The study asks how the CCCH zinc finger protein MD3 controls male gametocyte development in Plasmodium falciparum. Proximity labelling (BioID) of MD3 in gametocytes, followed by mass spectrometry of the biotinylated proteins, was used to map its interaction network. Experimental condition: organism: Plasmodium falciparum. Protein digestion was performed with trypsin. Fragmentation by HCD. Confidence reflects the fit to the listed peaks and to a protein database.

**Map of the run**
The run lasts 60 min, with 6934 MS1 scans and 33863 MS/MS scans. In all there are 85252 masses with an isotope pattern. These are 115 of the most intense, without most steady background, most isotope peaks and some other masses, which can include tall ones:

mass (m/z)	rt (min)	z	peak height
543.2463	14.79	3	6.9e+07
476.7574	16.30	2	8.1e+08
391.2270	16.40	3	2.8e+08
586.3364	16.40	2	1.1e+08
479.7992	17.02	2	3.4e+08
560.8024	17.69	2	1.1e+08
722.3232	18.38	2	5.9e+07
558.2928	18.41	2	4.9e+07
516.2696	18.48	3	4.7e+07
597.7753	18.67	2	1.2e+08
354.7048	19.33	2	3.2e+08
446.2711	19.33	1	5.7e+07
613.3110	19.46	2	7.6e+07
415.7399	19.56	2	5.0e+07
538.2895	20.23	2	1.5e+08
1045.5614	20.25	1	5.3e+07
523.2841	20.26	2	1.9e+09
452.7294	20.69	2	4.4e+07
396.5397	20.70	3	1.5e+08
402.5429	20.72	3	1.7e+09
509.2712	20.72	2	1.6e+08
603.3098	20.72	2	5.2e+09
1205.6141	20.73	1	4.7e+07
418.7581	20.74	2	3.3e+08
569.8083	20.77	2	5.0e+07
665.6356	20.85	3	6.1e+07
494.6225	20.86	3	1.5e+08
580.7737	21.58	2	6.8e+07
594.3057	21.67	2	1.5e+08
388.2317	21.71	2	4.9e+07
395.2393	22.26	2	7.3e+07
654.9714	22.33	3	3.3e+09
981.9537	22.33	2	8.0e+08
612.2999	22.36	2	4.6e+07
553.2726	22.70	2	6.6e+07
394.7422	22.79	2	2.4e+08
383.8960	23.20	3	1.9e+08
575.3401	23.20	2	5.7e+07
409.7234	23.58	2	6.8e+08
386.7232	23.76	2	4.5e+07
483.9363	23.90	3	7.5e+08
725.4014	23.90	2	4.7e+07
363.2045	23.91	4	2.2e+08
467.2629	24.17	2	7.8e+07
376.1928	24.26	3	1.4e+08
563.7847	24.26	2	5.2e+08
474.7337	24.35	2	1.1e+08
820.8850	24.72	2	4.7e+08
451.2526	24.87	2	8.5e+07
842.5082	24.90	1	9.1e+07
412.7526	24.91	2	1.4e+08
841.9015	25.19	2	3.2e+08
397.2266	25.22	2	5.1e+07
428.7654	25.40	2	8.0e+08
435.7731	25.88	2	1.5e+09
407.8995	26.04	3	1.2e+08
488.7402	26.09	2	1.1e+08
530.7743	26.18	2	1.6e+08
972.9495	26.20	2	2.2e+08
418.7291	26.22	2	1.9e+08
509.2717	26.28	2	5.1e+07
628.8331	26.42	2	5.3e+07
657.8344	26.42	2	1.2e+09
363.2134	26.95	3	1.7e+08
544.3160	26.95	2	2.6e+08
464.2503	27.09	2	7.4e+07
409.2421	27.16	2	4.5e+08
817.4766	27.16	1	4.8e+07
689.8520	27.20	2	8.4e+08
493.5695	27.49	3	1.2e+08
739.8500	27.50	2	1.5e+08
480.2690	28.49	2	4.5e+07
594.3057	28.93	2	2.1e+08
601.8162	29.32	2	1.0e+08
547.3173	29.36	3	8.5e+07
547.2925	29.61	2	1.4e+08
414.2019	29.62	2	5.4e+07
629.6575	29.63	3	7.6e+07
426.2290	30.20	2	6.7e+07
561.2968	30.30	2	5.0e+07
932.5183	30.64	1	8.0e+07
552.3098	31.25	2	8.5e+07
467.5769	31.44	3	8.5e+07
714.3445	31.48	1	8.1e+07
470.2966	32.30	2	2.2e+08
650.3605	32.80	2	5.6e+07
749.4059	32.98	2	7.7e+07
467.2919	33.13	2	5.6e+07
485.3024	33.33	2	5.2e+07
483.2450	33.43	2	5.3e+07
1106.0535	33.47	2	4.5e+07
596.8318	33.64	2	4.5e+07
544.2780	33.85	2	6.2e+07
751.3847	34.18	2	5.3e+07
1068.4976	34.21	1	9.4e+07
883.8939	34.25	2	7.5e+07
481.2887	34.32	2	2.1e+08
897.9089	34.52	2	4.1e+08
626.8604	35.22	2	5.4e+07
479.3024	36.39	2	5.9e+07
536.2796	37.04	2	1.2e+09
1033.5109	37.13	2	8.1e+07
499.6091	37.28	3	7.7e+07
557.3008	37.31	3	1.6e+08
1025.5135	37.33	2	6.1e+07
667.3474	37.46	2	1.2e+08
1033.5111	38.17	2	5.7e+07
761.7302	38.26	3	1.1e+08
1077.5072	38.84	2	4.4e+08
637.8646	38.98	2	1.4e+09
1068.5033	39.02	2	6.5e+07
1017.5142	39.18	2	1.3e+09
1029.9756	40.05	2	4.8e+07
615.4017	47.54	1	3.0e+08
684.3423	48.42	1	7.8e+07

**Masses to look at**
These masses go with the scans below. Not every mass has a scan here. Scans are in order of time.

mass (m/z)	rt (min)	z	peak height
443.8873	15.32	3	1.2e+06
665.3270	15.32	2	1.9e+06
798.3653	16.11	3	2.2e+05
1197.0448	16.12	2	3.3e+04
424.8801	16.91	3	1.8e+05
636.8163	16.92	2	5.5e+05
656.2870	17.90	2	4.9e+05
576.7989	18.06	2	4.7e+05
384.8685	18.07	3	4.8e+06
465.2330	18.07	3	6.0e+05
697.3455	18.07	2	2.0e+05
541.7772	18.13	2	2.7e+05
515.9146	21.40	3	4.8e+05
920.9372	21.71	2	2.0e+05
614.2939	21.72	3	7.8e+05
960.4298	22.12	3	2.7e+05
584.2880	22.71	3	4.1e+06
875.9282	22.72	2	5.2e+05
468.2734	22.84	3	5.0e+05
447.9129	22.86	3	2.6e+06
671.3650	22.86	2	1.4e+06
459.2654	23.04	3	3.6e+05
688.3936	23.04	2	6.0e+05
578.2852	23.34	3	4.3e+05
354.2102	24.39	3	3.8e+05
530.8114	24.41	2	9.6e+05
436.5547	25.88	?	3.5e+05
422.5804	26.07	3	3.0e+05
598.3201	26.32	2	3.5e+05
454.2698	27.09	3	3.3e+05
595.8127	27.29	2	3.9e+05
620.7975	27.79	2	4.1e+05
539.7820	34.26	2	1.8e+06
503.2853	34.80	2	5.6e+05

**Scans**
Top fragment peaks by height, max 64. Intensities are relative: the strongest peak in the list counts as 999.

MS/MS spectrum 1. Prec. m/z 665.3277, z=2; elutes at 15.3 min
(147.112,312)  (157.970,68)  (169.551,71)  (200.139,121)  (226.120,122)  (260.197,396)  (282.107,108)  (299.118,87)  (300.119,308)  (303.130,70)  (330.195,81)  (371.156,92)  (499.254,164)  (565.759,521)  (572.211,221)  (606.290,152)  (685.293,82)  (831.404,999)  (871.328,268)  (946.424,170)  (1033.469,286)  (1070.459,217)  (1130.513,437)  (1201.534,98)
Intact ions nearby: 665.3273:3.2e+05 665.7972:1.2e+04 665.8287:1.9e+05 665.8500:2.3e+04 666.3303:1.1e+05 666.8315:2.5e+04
Fragment ions: {"y(1)": 147.112, "b(2)": 200.139, "PQ internal": 226.120, "y(2)": 260.197, "PSD-H2O internal": 282.107, "PSD internal": 300.119, "APSD internal": 371.156, "b(5)": 499.254, "y(10) 2+": 565.759, "PQC[Carbamidomethyl]AD internal": 572.211, "y(5)": 606.290, "PQC[Carbamidomethyl]ADI internal": 685.293, "y(7)": 831.404, "y(8)": 946.424, "y(9)": 1033.469, "b(10)": 1070.459, "y(10)": 1130.513, "y(11)": 1201.534}
Best hit: KAPSDPQC[Carbamidomethyl]ADIK
How sure: 99%
Other possibilities: none in contention

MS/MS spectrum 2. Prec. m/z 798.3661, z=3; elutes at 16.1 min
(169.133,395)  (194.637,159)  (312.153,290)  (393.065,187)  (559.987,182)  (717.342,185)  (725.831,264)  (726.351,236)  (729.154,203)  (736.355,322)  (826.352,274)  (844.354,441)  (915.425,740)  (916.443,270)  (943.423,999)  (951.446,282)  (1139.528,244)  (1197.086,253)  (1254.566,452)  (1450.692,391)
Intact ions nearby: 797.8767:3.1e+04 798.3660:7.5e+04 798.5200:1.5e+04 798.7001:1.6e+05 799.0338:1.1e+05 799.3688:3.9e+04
Fragment ions: {"PVD internal": 312.153, "y(14) 2+": 725.831, "y(7)": 736.355, "b(7)-H2O": 826.352, "b(7)": 844.354, "a(8)": 915.425, "b(8)": 943.423, "y(9)": 951.446, "b(10)": 1139.528, "b(11)": 1254.566, "y(14)": 1450.692}
Best hit: NRDQNESVPVDSTSQQSTSADK
How sure: 90%
Other possibilities: none in contention

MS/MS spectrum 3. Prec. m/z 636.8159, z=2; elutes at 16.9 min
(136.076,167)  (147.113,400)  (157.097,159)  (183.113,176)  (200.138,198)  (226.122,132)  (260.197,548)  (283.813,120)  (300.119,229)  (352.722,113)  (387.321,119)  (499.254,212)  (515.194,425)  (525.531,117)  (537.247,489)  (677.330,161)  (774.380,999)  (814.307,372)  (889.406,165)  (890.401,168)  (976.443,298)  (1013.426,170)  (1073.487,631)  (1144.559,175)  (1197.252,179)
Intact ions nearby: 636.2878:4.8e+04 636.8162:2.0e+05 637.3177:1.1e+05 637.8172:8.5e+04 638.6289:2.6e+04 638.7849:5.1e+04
Compared with scan 1, the neutral mass is about 57.02 Da lighter. The peaks in common include that scan's b(2), b(5), y(1) and y(2). Moved by the same mass: that scan's b(10) to 1013.426, y(7) to 774.380, y(8) to 889.406, y(9) to 976.443, y(10) to 1073.487.
Fragment ions: {"y(1)": 147.113, "b(2)-NH3": 183.113, "b(2)": 200.138, "y(2)": 260.197, "PSD internal": 300.119, "b(5)": 499.254, "PQCAD internal": 515.194, "y(10) 2+": 537.247, "y(6)": 677.330, "y(7)": 774.380, "y(8)": 889.406, "y(9)": 976.443, "b(10)": 1013.426, "y(10)": 1073.487}
Best hit: KAPSDPQCADIK
How sure: 99%
Other possibilities: none in contention

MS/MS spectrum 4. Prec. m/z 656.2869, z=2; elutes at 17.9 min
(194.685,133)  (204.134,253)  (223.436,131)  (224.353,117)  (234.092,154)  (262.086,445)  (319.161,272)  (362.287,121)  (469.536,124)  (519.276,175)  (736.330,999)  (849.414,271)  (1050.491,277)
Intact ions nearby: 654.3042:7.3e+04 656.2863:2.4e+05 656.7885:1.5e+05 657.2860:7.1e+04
Fragment ions: {"y(2)": 204.134, "a(2)": 234.092, "b(2)": 262.086, "y(3)": 319.161, "y(5)": 519.276, "y(7)": 736.330, "y(8)": 849.414, "y(10)": 1050.491}
Best hit: TC[Carbamidomethyl]NSIGC[Carbamidomethyl]TVDGK
How sure: 99%
Other possibilities: none in contention

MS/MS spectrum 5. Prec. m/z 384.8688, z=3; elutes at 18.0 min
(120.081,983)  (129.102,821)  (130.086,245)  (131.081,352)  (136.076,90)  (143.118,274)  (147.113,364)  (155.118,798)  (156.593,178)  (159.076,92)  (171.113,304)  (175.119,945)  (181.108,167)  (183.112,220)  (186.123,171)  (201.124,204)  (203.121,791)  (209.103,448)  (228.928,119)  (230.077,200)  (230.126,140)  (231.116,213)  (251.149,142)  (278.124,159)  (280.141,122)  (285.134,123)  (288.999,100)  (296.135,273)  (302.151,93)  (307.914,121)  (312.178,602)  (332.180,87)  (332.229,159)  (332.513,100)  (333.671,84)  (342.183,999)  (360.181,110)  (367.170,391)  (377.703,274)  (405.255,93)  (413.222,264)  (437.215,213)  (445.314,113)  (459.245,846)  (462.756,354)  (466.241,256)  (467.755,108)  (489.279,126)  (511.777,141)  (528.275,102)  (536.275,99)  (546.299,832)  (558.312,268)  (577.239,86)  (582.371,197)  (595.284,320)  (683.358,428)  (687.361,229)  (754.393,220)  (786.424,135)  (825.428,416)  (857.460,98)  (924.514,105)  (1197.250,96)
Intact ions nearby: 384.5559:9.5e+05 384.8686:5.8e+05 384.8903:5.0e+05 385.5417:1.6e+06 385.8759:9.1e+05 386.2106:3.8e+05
Fragment ions: {"imm. F": 120.081, "a(2)": 131.081, "y(2) 2+": 156.593, "b(2)": 159.076, "y(1)": 175.119, "y(3) 2+": 230.126, "b(3)-H2O": 278.124, "AHA internal": 280.141, "b(3)": 296.135, "y(2)": 312.178, "y(8) 3+": 332.180, "y(8) 3+ 13C": 332.513, "b(4)": 367.170, "HAVE internal": 437.215, "y(3)": 459.245, "b(5)": 466.241, "y(4)": 558.312, "b(6)": 595.284, "y(5)": 687.361, "y(6)": 786.424, "y(7)": 857.460}
Best hit: SAHAVEVFHR
How sure: 99%
Other possibilities: none in contention

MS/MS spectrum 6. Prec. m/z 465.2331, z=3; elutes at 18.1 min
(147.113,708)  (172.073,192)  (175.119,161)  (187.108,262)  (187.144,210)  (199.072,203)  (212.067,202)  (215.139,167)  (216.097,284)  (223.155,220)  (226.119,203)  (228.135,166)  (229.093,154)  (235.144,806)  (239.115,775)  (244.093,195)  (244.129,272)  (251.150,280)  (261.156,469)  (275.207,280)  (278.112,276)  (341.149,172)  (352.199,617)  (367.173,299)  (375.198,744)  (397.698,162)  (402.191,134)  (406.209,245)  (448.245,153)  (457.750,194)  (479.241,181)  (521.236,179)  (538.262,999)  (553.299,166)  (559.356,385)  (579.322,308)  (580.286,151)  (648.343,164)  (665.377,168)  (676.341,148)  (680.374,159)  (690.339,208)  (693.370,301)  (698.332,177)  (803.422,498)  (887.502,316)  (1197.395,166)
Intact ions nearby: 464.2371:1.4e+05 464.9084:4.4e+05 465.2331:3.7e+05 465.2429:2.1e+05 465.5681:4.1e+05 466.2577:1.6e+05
Fragment ions: {"y(1)": 147.113, "a(2)": 187.144, "b(2)": 215.139, "y(2)-NH3": 244.129, "y(2)": 261.156, "b(3)": 352.199, "y(3)": 375.198, "y(4)-NH3": 521.236, "y(4)": 538.262, "b(5)": 579.322, "a(6)": 665.377, "b(6)-NH3": 676.341, "b(6)": 693.370}
Best hit: ITHINNYYNNK
How sure: 99%
Other possibilities: none in contention

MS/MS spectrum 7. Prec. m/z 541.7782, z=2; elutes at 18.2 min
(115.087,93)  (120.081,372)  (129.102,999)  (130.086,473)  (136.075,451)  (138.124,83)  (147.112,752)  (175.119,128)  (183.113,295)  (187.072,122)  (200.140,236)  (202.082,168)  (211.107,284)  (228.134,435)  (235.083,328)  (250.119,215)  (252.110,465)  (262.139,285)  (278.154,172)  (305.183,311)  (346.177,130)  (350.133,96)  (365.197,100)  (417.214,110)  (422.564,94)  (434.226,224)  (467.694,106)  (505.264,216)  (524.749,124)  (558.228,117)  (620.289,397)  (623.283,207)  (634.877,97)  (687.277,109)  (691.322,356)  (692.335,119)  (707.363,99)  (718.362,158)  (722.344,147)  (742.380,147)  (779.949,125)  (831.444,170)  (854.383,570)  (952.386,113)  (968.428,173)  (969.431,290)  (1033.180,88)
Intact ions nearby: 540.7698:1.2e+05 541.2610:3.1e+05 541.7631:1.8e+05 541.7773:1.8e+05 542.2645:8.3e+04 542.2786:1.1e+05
Fragment ions: {"y(1)-H2O": 129.102, "y(1)-NH3": 130.086, "y(1)": 147.112, "b(2)-NH3": 235.083, "b(2)": 252.110, "y(2)": 262.139, "b(3)": 365.197, "b(5)": 623.283, "y(6)": 718.362, "b(6)": 722.344, "y(7)": 831.444}
Best hit: NHLEEVVDK
How sure: 99%
Other possibilities: none in contention

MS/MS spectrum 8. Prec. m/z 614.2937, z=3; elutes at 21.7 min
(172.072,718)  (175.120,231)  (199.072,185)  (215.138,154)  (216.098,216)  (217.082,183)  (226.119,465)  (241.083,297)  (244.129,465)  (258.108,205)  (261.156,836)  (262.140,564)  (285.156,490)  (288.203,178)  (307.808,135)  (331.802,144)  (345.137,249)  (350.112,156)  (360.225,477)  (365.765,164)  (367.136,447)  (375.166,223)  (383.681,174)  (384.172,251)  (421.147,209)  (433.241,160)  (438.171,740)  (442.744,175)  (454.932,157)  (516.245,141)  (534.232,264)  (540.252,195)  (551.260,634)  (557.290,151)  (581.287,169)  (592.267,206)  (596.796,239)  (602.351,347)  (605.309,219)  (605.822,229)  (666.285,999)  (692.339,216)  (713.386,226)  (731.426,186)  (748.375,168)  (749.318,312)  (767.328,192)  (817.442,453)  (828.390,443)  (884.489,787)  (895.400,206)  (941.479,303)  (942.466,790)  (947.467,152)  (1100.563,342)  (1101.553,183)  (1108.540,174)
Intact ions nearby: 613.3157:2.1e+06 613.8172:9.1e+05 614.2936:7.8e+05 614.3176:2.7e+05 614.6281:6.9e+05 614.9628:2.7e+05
Fragment ions: {"DT-H2O internal": 199.072, "SQ internal": 216.098, "DT internal": 217.082, "y(2)-NH3": 244.129, "QE internal": 258.108, "y(2)": 261.156, "b(3)-NH3": 350.112, "y(3)": 360.225, "b(3)": 367.136, "b(7)-H2O 2+": 375.166, "b(7) 2+": 384.172, "b(4)-NH3": 421.147, "b(4)": 438.171, "b(5)-NH3": 534.232, "b(5)": 551.260, "y(5)": 602.351, "b(6)": 666.285, "y(6)-NH3": 713.386, "b(7)-H2O": 749.318, "b(7)": 767.328, "y(7)": 817.442, "b(8)": 895.400}
Best hit: DNHALDTQESQELVNK
How sure: 99%
Other possibilities: none in contention

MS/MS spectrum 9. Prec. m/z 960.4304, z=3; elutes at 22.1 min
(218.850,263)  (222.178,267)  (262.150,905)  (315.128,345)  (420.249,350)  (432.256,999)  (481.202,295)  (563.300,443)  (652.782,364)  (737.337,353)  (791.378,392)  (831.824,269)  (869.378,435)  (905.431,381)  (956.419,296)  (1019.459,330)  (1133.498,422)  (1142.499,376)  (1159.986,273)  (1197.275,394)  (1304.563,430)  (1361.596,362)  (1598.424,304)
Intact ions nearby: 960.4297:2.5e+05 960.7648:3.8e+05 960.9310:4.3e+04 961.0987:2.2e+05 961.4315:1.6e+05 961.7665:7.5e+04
Fragment ions: {"y(2)": 262.150, "y(4)": 432.256, "y(5)": 563.300, "y(7)": 791.378, "y(8)": 905.431, "y(9)": 1019.459, "y(10)": 1133.498, "y(12)": 1361.596}
Best hit: SSINKGDITMNNNENNNNNNNMGISR
How sure: 90%
Other possibilities: none in contention

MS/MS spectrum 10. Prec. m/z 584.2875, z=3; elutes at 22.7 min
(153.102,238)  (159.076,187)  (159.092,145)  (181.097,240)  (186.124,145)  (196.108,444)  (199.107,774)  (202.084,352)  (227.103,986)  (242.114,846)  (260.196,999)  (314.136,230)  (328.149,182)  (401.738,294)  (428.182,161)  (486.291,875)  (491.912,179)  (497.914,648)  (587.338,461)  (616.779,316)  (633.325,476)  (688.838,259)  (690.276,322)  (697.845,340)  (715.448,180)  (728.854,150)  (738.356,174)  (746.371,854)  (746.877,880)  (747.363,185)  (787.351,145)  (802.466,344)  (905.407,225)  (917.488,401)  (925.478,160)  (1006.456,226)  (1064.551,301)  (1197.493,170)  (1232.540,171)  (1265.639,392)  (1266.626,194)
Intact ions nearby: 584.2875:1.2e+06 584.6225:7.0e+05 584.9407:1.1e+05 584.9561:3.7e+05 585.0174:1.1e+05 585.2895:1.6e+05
Fragment ions: {"b(2)": 159.076, "TP-H2O internal": 181.097, "TP internal": 199.107, "SN internal": 202.084, "PE internal": 227.103, "b(3)-H2O": 242.114, "y(2)": 260.196, "PES internal": 314.136, "TPE internal": 328.149, "y(7) 2+": 401.738, "y(4)": 486.291, "y(13) 3+": 497.914, "y(5)": 587.338, "y(11) 2+": 633.325, "y(12)-H2O 2+": 688.838, "PESNFD internal": 690.276, "y(12) 2+": 697.845, "y(13) 2+": 746.371, "y(13) 2+ 13C": 746.877, "y(7)": 802.466, "y(8)": 917.488, "y(9)": 1064.551, "y(11)": 1265.639}
Best hit: GTTPESNFDSKTPEIK
How sure: 99%
Other possibilities: none in contention

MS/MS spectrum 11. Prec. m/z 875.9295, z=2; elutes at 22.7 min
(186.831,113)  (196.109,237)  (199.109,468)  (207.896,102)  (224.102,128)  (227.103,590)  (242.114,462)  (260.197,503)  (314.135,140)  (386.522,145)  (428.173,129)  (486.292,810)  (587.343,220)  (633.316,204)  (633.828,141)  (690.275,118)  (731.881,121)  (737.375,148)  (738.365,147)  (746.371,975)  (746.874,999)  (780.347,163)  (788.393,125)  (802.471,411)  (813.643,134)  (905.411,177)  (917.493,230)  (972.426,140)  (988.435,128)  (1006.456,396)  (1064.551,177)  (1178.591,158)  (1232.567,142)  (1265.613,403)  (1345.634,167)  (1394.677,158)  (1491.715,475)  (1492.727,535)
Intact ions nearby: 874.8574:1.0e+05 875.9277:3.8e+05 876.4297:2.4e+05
The same neutral mass as scan 10, at another charge and at about the same time. Recurring here: scan 10's y(4), y(5), y(7), y(8), y(9), y(11), y(11) 2+ and y(13) 2+.
Fragment ions: {"TP internal": 199.109, "PE internal": 227.103, "b(3)-H2O": 242.114, "y(2)": 260.197, "PES internal": 314.135, "y(4)": 486.292, "y(5)": 587.343, "y(11) 2+": 633.316, "PESNFD internal": 690.275, "y(13)-H2O 2+": 737.375, "y(13) 2+": 746.371, "y(13) 2+ 13C": 746.874, "y(14)-NH3 2+": 788.393, "y(7)": 802.471, "y(8)": 917.493, "y(9)": 1064.551, "y(10)": 1178.591, "y(11)": 1265.613, "y(12)": 1394.677, "y(13)": 1491.715, "y(13) 13C": 1492.727}
Best hit: GTTPESNFDSKTPEIK
How sure: 99%
Other possibilities: none in contention

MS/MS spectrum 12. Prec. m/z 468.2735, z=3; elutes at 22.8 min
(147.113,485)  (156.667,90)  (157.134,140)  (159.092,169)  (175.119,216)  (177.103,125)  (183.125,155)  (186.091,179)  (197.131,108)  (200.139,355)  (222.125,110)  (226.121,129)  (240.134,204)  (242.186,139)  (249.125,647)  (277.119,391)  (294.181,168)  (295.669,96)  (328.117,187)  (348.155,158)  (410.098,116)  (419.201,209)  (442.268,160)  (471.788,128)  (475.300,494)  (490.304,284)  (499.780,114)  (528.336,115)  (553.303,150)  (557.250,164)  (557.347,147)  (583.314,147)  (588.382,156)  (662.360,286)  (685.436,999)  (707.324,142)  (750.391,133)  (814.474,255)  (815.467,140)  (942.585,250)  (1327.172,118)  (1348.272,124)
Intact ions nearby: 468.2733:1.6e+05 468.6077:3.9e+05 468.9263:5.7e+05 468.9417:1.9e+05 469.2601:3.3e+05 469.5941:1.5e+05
Fragment ions: {"y(1)": 147.113, "LK internal": 242.186, "a(2)": 249.125, "b(2)": 277.119, "b(3)": 348.155, "EALK internal": 442.268, "y(8) 2+": 471.788, "y(4)": 475.300, "y(9) 2+": 528.336, "y(5)": 588.382, "y(6)": 685.436, "y(7)": 814.474, "y(8)": 942.585}
Best hit: FEALKEPLATRK
How sure: 99%
Other possibilities: none in contention

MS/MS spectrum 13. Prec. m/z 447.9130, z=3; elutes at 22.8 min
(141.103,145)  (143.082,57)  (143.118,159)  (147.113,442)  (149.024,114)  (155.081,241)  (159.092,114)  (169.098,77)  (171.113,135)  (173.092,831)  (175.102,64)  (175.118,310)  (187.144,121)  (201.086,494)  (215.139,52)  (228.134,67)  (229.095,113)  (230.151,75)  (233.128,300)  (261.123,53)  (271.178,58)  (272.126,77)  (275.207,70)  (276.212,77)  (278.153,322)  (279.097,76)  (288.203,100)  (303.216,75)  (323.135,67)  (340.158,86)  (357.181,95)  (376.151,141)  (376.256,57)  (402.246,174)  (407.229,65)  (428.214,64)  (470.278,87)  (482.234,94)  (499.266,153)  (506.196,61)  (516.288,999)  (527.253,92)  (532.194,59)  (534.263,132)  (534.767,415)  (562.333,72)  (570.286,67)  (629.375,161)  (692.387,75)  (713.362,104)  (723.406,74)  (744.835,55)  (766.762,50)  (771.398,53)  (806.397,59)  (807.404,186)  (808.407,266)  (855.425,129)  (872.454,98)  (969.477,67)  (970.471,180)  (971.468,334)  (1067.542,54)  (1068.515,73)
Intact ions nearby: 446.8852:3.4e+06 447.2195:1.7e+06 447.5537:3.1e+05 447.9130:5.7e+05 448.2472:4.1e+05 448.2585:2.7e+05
Fragment ions: {"y(1)": 175.118, "b(2)": 229.095, "y(2)-NH3": 271.178, "y(2)": 288.203, "b(3)-NH3": 340.158, "b(3)": 357.181, "y(3)": 402.246, "y(7)-NH3 2+": 428.214, "b(4)": 470.278, "y(4)-NH3": 499.266, "y(4)": 516.288, "y(5)": 629.375, "b(6)": 713.362, "y(7)-NH3": 855.425, "y(7)": 872.454}
Best hit: NNKLNELNNLR
How sure: 99%
Other possibilities: none in contention

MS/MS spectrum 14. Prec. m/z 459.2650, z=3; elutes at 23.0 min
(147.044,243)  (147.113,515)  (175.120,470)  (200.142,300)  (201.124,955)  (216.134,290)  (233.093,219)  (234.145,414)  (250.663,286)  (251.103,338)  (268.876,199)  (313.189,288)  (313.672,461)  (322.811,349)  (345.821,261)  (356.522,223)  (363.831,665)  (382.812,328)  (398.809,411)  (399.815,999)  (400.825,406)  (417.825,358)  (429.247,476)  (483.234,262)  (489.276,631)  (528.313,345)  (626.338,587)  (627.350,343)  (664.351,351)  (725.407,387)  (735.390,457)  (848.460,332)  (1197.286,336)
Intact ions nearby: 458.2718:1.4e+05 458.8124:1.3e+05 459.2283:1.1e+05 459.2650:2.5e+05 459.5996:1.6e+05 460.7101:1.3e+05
Fragment ions: {"y(1)": 147.113, "b(2)": 216.134, "y(2)": 234.145, "NVV internal": 313.189, "b(4)": 429.247, "b(5)": 528.313, "y(6)": 664.351, "y(7)": 735.390}
Best hit: SKNVVLADTTISK
How sure: 99%
Other possibilities: none in contention

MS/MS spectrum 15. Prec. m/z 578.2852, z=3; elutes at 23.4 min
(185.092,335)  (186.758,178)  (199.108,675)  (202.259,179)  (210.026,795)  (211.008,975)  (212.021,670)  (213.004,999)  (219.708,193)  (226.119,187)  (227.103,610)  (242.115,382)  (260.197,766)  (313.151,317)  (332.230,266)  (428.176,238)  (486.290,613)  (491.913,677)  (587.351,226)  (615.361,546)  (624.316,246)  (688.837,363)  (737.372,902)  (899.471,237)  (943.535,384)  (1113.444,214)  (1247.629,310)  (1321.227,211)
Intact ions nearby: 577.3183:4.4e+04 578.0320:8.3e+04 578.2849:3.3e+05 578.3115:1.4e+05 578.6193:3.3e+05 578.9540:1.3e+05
Fragment ions: {"b(3)-H2O": 242.115, "y(2)": 260.197, "D[Dehydrated]SK internal": 313.151, "PESN internal": 428.176, "y(4)": 486.290, "y(13) 3+": 491.913, "y(5)": 587.351, "y(11) 2+": 624.316, "y(12) 2+": 688.837, "y(13) 2+": 737.372, "y(8)": 899.471, "y(11)": 1247.629}
Best hit: GTTPESNFD[Dehydrated]SKTPEIK
How sure: 25%
Other possibilities: GTTPESNFDS[Dehydrated]KTPEIK [10%]
Localization is not certain.

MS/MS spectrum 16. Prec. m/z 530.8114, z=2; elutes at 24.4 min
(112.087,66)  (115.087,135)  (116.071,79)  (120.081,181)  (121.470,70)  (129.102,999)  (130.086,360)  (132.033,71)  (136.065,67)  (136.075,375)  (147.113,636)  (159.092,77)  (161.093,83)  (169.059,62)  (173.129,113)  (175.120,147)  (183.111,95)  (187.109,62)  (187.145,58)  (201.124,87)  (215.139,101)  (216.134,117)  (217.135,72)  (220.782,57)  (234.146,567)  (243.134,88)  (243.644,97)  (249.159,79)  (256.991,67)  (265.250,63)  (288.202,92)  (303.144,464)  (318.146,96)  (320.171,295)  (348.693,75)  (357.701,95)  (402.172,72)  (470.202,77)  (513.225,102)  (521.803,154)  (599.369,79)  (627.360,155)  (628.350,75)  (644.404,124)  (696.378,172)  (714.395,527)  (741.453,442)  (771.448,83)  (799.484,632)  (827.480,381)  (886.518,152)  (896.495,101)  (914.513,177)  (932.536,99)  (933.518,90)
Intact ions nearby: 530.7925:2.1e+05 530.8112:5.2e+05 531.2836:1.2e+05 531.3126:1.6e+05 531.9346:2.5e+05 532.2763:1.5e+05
Fragment ions: {"imm. R-NH3": 112.087, "y(1)-H2O": 129.102, "y(1)-NH3": 130.086, "imm. Y": 136.075, "y(1)": 147.113, "LS-CO internal": 173.129, "LS internal": 201.124, "y(2)-H2O": 216.134, "y(2)": 234.146, "b(2)-NH3": 303.144, "b(2)": 320.171, "b(6)-H2O 2+": 348.693, "b(6) 2+": 357.701, "precursor-H2O 2+": 521.803, "a(5)": 599.369, "b(5)": 627.360, "y(6)": 644.404, "b(6)-H2O": 696.378, "b(6)": 714.395, "y(7)": 741.453, "a(7)": 799.484, "b(7)": 827.480, "a(8)": 886.518, "b(8)-H2O": 896.495, "b(8)": 914.513}
Best hit: YRPPLSLSK
How sure: 99%
Other possibilities: none in contention

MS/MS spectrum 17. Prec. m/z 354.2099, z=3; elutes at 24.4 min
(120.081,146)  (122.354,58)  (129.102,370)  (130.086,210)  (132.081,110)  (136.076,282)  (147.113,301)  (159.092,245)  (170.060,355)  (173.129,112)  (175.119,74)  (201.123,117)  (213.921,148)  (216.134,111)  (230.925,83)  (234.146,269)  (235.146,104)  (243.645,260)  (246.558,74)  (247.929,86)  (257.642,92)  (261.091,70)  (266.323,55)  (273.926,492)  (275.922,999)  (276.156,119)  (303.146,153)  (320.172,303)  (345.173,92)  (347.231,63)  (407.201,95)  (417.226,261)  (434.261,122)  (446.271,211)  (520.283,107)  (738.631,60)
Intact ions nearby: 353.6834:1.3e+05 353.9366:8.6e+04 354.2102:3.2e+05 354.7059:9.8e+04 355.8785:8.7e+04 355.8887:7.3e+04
The same neutral mass as scan 16, in a different charge state and at about the same time. Shared peaks include scan 16's b(2), y(1) and y(2).
Fragment ions: {"y(1)-H2O": 129.102, "y(1)-NH3": 130.086, "imm. Y": 136.076, "y(1)": 147.113, "y(2)-H2O": 216.134, "y(2)": 234.146, "b(4) 2+": 257.642, "b(2)-NH3": 303.146, "b(2)": 320.172, "y(3)": 347.231, "b(3)": 417.226, "y(4)": 434.261}
Best hit: YRPPLSLSK
How sure: 99%
Other possibilities: none in contention

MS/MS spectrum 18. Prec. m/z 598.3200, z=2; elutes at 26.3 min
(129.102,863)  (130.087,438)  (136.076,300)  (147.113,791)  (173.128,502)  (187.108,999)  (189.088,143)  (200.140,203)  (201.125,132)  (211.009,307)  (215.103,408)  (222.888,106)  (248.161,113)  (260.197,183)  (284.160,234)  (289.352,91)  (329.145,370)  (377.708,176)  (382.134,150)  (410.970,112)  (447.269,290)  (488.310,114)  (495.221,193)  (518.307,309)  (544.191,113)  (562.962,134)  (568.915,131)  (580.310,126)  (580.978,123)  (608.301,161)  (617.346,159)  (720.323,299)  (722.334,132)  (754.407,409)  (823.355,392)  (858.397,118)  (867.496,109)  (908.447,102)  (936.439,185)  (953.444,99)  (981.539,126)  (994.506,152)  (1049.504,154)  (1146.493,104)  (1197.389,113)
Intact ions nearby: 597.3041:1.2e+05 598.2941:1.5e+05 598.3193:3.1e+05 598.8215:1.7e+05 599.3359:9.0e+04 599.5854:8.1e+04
Fragment ions: {"y(1)-H2O": 129.102, "y(1)-NH3": 130.087, "y(1)": 147.113, "a(2)": 187.108, "b(2)": 215.103, "y(2)": 260.197, "b(3)": 329.145, "y(6) 2+": 377.708, "HED internal": 382.134, "y(4)": 488.310, "IHED internal": 495.221, "y(5)": 617.346, "y(6)": 754.407, "b(7)": 823.355, "y(7)": 867.496, "a(8)": 908.447, "b(8)": 936.439, "y(8)": 981.539}
Best hit: DVNIHEDIIK
How sure: 99%
Other possibilities: none in contention

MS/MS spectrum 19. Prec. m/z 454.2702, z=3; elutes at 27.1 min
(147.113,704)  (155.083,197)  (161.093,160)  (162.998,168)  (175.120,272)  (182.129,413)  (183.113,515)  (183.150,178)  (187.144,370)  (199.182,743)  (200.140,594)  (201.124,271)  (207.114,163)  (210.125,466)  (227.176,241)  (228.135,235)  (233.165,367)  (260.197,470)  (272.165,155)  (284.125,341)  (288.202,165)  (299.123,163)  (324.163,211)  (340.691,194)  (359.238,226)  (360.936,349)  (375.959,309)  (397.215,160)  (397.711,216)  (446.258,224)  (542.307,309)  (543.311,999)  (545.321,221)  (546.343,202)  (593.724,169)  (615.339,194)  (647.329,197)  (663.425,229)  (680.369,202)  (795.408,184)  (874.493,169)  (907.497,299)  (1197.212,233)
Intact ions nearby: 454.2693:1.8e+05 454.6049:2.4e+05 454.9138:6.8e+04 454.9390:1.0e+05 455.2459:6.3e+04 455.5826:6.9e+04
Fragment ions: {"y(1)": 147.113, "PG internal": 155.083, "II-CO internal": 199.182, "a(2)": 200.140, "b(2)-H2O": 210.125, "II internal": 227.176, "b(2)": 228.135, "y(2)": 260.197, "y(5) 2+": 272.165, "PGE internal": 284.125, "y(6) 2+": 340.691, "y(7) 2+": 397.711, "y(4)": 446.258, "b(10)-H2O 2+": 542.307, "y(5)": 543.311, "b(6)-H2O": 663.425, "y(6)": 680.369, "y(8)": 907.497}
Best hit: QVIILNHPGEIK
How sure: 99%
Other possibilities: none in contention

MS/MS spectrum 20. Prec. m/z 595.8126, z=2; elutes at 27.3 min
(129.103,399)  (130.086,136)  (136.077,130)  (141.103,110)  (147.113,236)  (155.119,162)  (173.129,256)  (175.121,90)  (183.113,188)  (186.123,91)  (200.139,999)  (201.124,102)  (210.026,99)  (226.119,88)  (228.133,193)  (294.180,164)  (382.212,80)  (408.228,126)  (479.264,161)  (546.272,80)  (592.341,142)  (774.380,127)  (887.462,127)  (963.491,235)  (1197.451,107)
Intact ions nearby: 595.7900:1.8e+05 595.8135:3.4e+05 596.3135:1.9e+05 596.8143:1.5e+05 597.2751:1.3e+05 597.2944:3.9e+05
Fragment ions: {"y(1)-H2O": 129.103, "y(1)-NH3": 130.086, "y(1)": 147.113, "a(2)": 200.139, "b(2)": 228.133, "y(2)": 294.180, "y(3)": 408.228, "y(4)": 479.264, "y(5)": 592.341, "y(8)": 963.491}
Best hit: NINEQIANFK
How sure: 99%
Other possibilities: none in contention

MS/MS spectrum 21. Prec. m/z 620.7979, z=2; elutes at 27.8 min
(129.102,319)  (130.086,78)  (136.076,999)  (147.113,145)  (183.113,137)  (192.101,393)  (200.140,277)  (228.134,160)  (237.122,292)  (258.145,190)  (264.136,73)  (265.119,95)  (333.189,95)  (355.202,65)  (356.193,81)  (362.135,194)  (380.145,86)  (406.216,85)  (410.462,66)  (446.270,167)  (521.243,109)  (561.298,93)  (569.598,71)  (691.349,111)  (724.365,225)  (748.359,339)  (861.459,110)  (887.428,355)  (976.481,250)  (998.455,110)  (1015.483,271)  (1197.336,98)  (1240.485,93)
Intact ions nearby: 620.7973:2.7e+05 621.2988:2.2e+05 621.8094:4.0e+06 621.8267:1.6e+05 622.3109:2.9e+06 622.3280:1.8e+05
Fragment ions: {"y(1)-H2O": 129.102, "y(1)-NH3": 130.086, "imm. Y": 136.076, "y(1)": 147.113, "LGG internal": 228.134, "a(2)": 237.122, "y(2)-NH3": 258.145, "b(2)": 265.119, "b(3)-H2O": 362.135, "b(3)": 380.145, "y(3)": 406.216, "y(4)": 521.243, "y(6)": 691.349, "y(7)": 748.359, "y(8)": 861.459, "y(9)": 976.481}
Best hit: YTDLGGLDMQK
How sure: 99%
Other possibilities: none in contention

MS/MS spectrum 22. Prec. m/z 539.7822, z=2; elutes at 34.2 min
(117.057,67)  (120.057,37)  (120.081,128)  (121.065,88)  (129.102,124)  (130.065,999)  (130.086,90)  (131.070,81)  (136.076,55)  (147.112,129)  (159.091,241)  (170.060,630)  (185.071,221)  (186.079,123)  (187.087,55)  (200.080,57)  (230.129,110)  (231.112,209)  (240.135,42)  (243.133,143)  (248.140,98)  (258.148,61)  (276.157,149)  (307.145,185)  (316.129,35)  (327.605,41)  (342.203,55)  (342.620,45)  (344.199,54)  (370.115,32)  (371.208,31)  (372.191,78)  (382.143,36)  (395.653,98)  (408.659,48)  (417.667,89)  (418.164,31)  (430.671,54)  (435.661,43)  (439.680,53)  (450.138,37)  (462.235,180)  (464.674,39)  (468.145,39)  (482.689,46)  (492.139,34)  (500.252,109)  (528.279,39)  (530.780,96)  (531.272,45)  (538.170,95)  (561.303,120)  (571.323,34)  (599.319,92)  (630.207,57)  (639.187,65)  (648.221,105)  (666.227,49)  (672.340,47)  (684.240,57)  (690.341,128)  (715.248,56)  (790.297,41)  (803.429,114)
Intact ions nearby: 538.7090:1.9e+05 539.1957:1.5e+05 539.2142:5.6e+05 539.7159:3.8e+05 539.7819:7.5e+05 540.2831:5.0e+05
Fragment ions: {"imm. F": 120.081, "y(1)-H2O": 129.102, "y(1)-NH3": 130.086, "y(1)": 147.112, "imm. W": 159.091, "a(2)": 248.140, "y(2)-H2O": 258.148, "y(2)": 276.157, "LEV internal": 342.203, "b(3)-H2O": 371.208, "b(3)-NH3": 372.191, "y(3)": 462.235, "b(4)-H2O": 500.252, "LEVW internal": 528.279, "precursor-H2O 2+": 530.780, "precursor-NH3 2+": 531.272, "y(4)": 561.303, "b(5)-H2O": 599.319, "y(5)-H2O": 672.340, "y(5)": 690.341, "y(6)": 803.429}
Best hit: QFLEVWEK
How sure: 98%
Other possibilities: none in contention

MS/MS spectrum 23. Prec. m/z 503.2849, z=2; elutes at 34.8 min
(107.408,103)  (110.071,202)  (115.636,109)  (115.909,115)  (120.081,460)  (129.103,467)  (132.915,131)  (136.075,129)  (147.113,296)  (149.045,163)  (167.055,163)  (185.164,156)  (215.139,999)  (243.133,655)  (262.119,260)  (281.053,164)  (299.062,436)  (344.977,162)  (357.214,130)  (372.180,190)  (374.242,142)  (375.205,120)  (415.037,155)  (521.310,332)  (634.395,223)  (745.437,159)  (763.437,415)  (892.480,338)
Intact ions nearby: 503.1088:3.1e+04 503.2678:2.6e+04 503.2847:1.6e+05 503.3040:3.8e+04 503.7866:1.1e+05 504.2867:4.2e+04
Fragment ions: {"imm. F": 120.081, "y(1)-H2O": 129.103, "y(1)": 147.113, "a(2)": 215.139, "b(2)": 243.133, "FN internal": 262.119, "y(3)-NH3": 357.214, "b(3)": 372.180, "y(3)": 374.242, "IFN internal": 375.205, "y(4)": 521.310, "y(5)": 634.395, "y(6)-H2O": 745.437, "y(6)": 763.437, "y(7)": 892.480}
Best hit: LEEIFNLK
How sure: 98%
Other possibilities: none in contention

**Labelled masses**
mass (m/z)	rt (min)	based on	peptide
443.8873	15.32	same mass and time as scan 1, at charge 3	KAPSDPQC[Carbamidomethyl]ADIK
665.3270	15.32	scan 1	KAPSDPQC[Carbamidomethyl]ADIK
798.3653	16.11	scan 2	NRDQNESVPVDSTSQQSTSADK
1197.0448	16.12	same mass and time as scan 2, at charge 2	NRDQNESVPVDSTSQQSTSADK
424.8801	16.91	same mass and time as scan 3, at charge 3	KAPSDPQCADIK
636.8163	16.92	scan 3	KAPSDPQCADIK
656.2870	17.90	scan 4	TC[Carbamidomethyl]NSIGC[Carbamidomethyl]TVDGK
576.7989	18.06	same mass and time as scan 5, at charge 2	SAHAVEVFHR
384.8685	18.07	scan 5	SAHAVEVFHR
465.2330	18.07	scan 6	ITHINNYYNNK
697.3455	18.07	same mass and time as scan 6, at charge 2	ITHINNYYNNK
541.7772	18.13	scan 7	NHLEEVVDK
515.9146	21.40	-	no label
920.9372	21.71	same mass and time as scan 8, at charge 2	DNHALDTQESQELVNK
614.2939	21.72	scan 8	DNHALDTQESQELVNK
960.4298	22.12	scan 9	SSINKGDITMNNNENNNNNNNMGISR
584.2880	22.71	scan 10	GTTPESNFDSKTPEIK
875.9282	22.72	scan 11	GTTPESNFDSKTPEIK
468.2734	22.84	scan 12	FEALKEPLATRK
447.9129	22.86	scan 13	NNKLNELNNLR
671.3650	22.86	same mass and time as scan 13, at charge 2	NNKLNELNNLR
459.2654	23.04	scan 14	SKNVVLADTTISK
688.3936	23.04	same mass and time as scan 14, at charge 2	SKNVVLADTTISK
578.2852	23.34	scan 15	GTTPESNFD[Dehydrated]SKTPEIK (only a guess)
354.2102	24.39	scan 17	YRPPLSLSK
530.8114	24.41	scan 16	YRPPLSLSK
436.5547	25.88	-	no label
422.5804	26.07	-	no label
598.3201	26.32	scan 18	DVNIHEDIIK
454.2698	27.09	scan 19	QVIILNHPGEIK
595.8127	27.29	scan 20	NINEQIANFK
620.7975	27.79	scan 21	YTDLGGLDMQK
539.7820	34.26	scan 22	QFLEVWEK
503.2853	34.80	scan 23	LEEIFNLK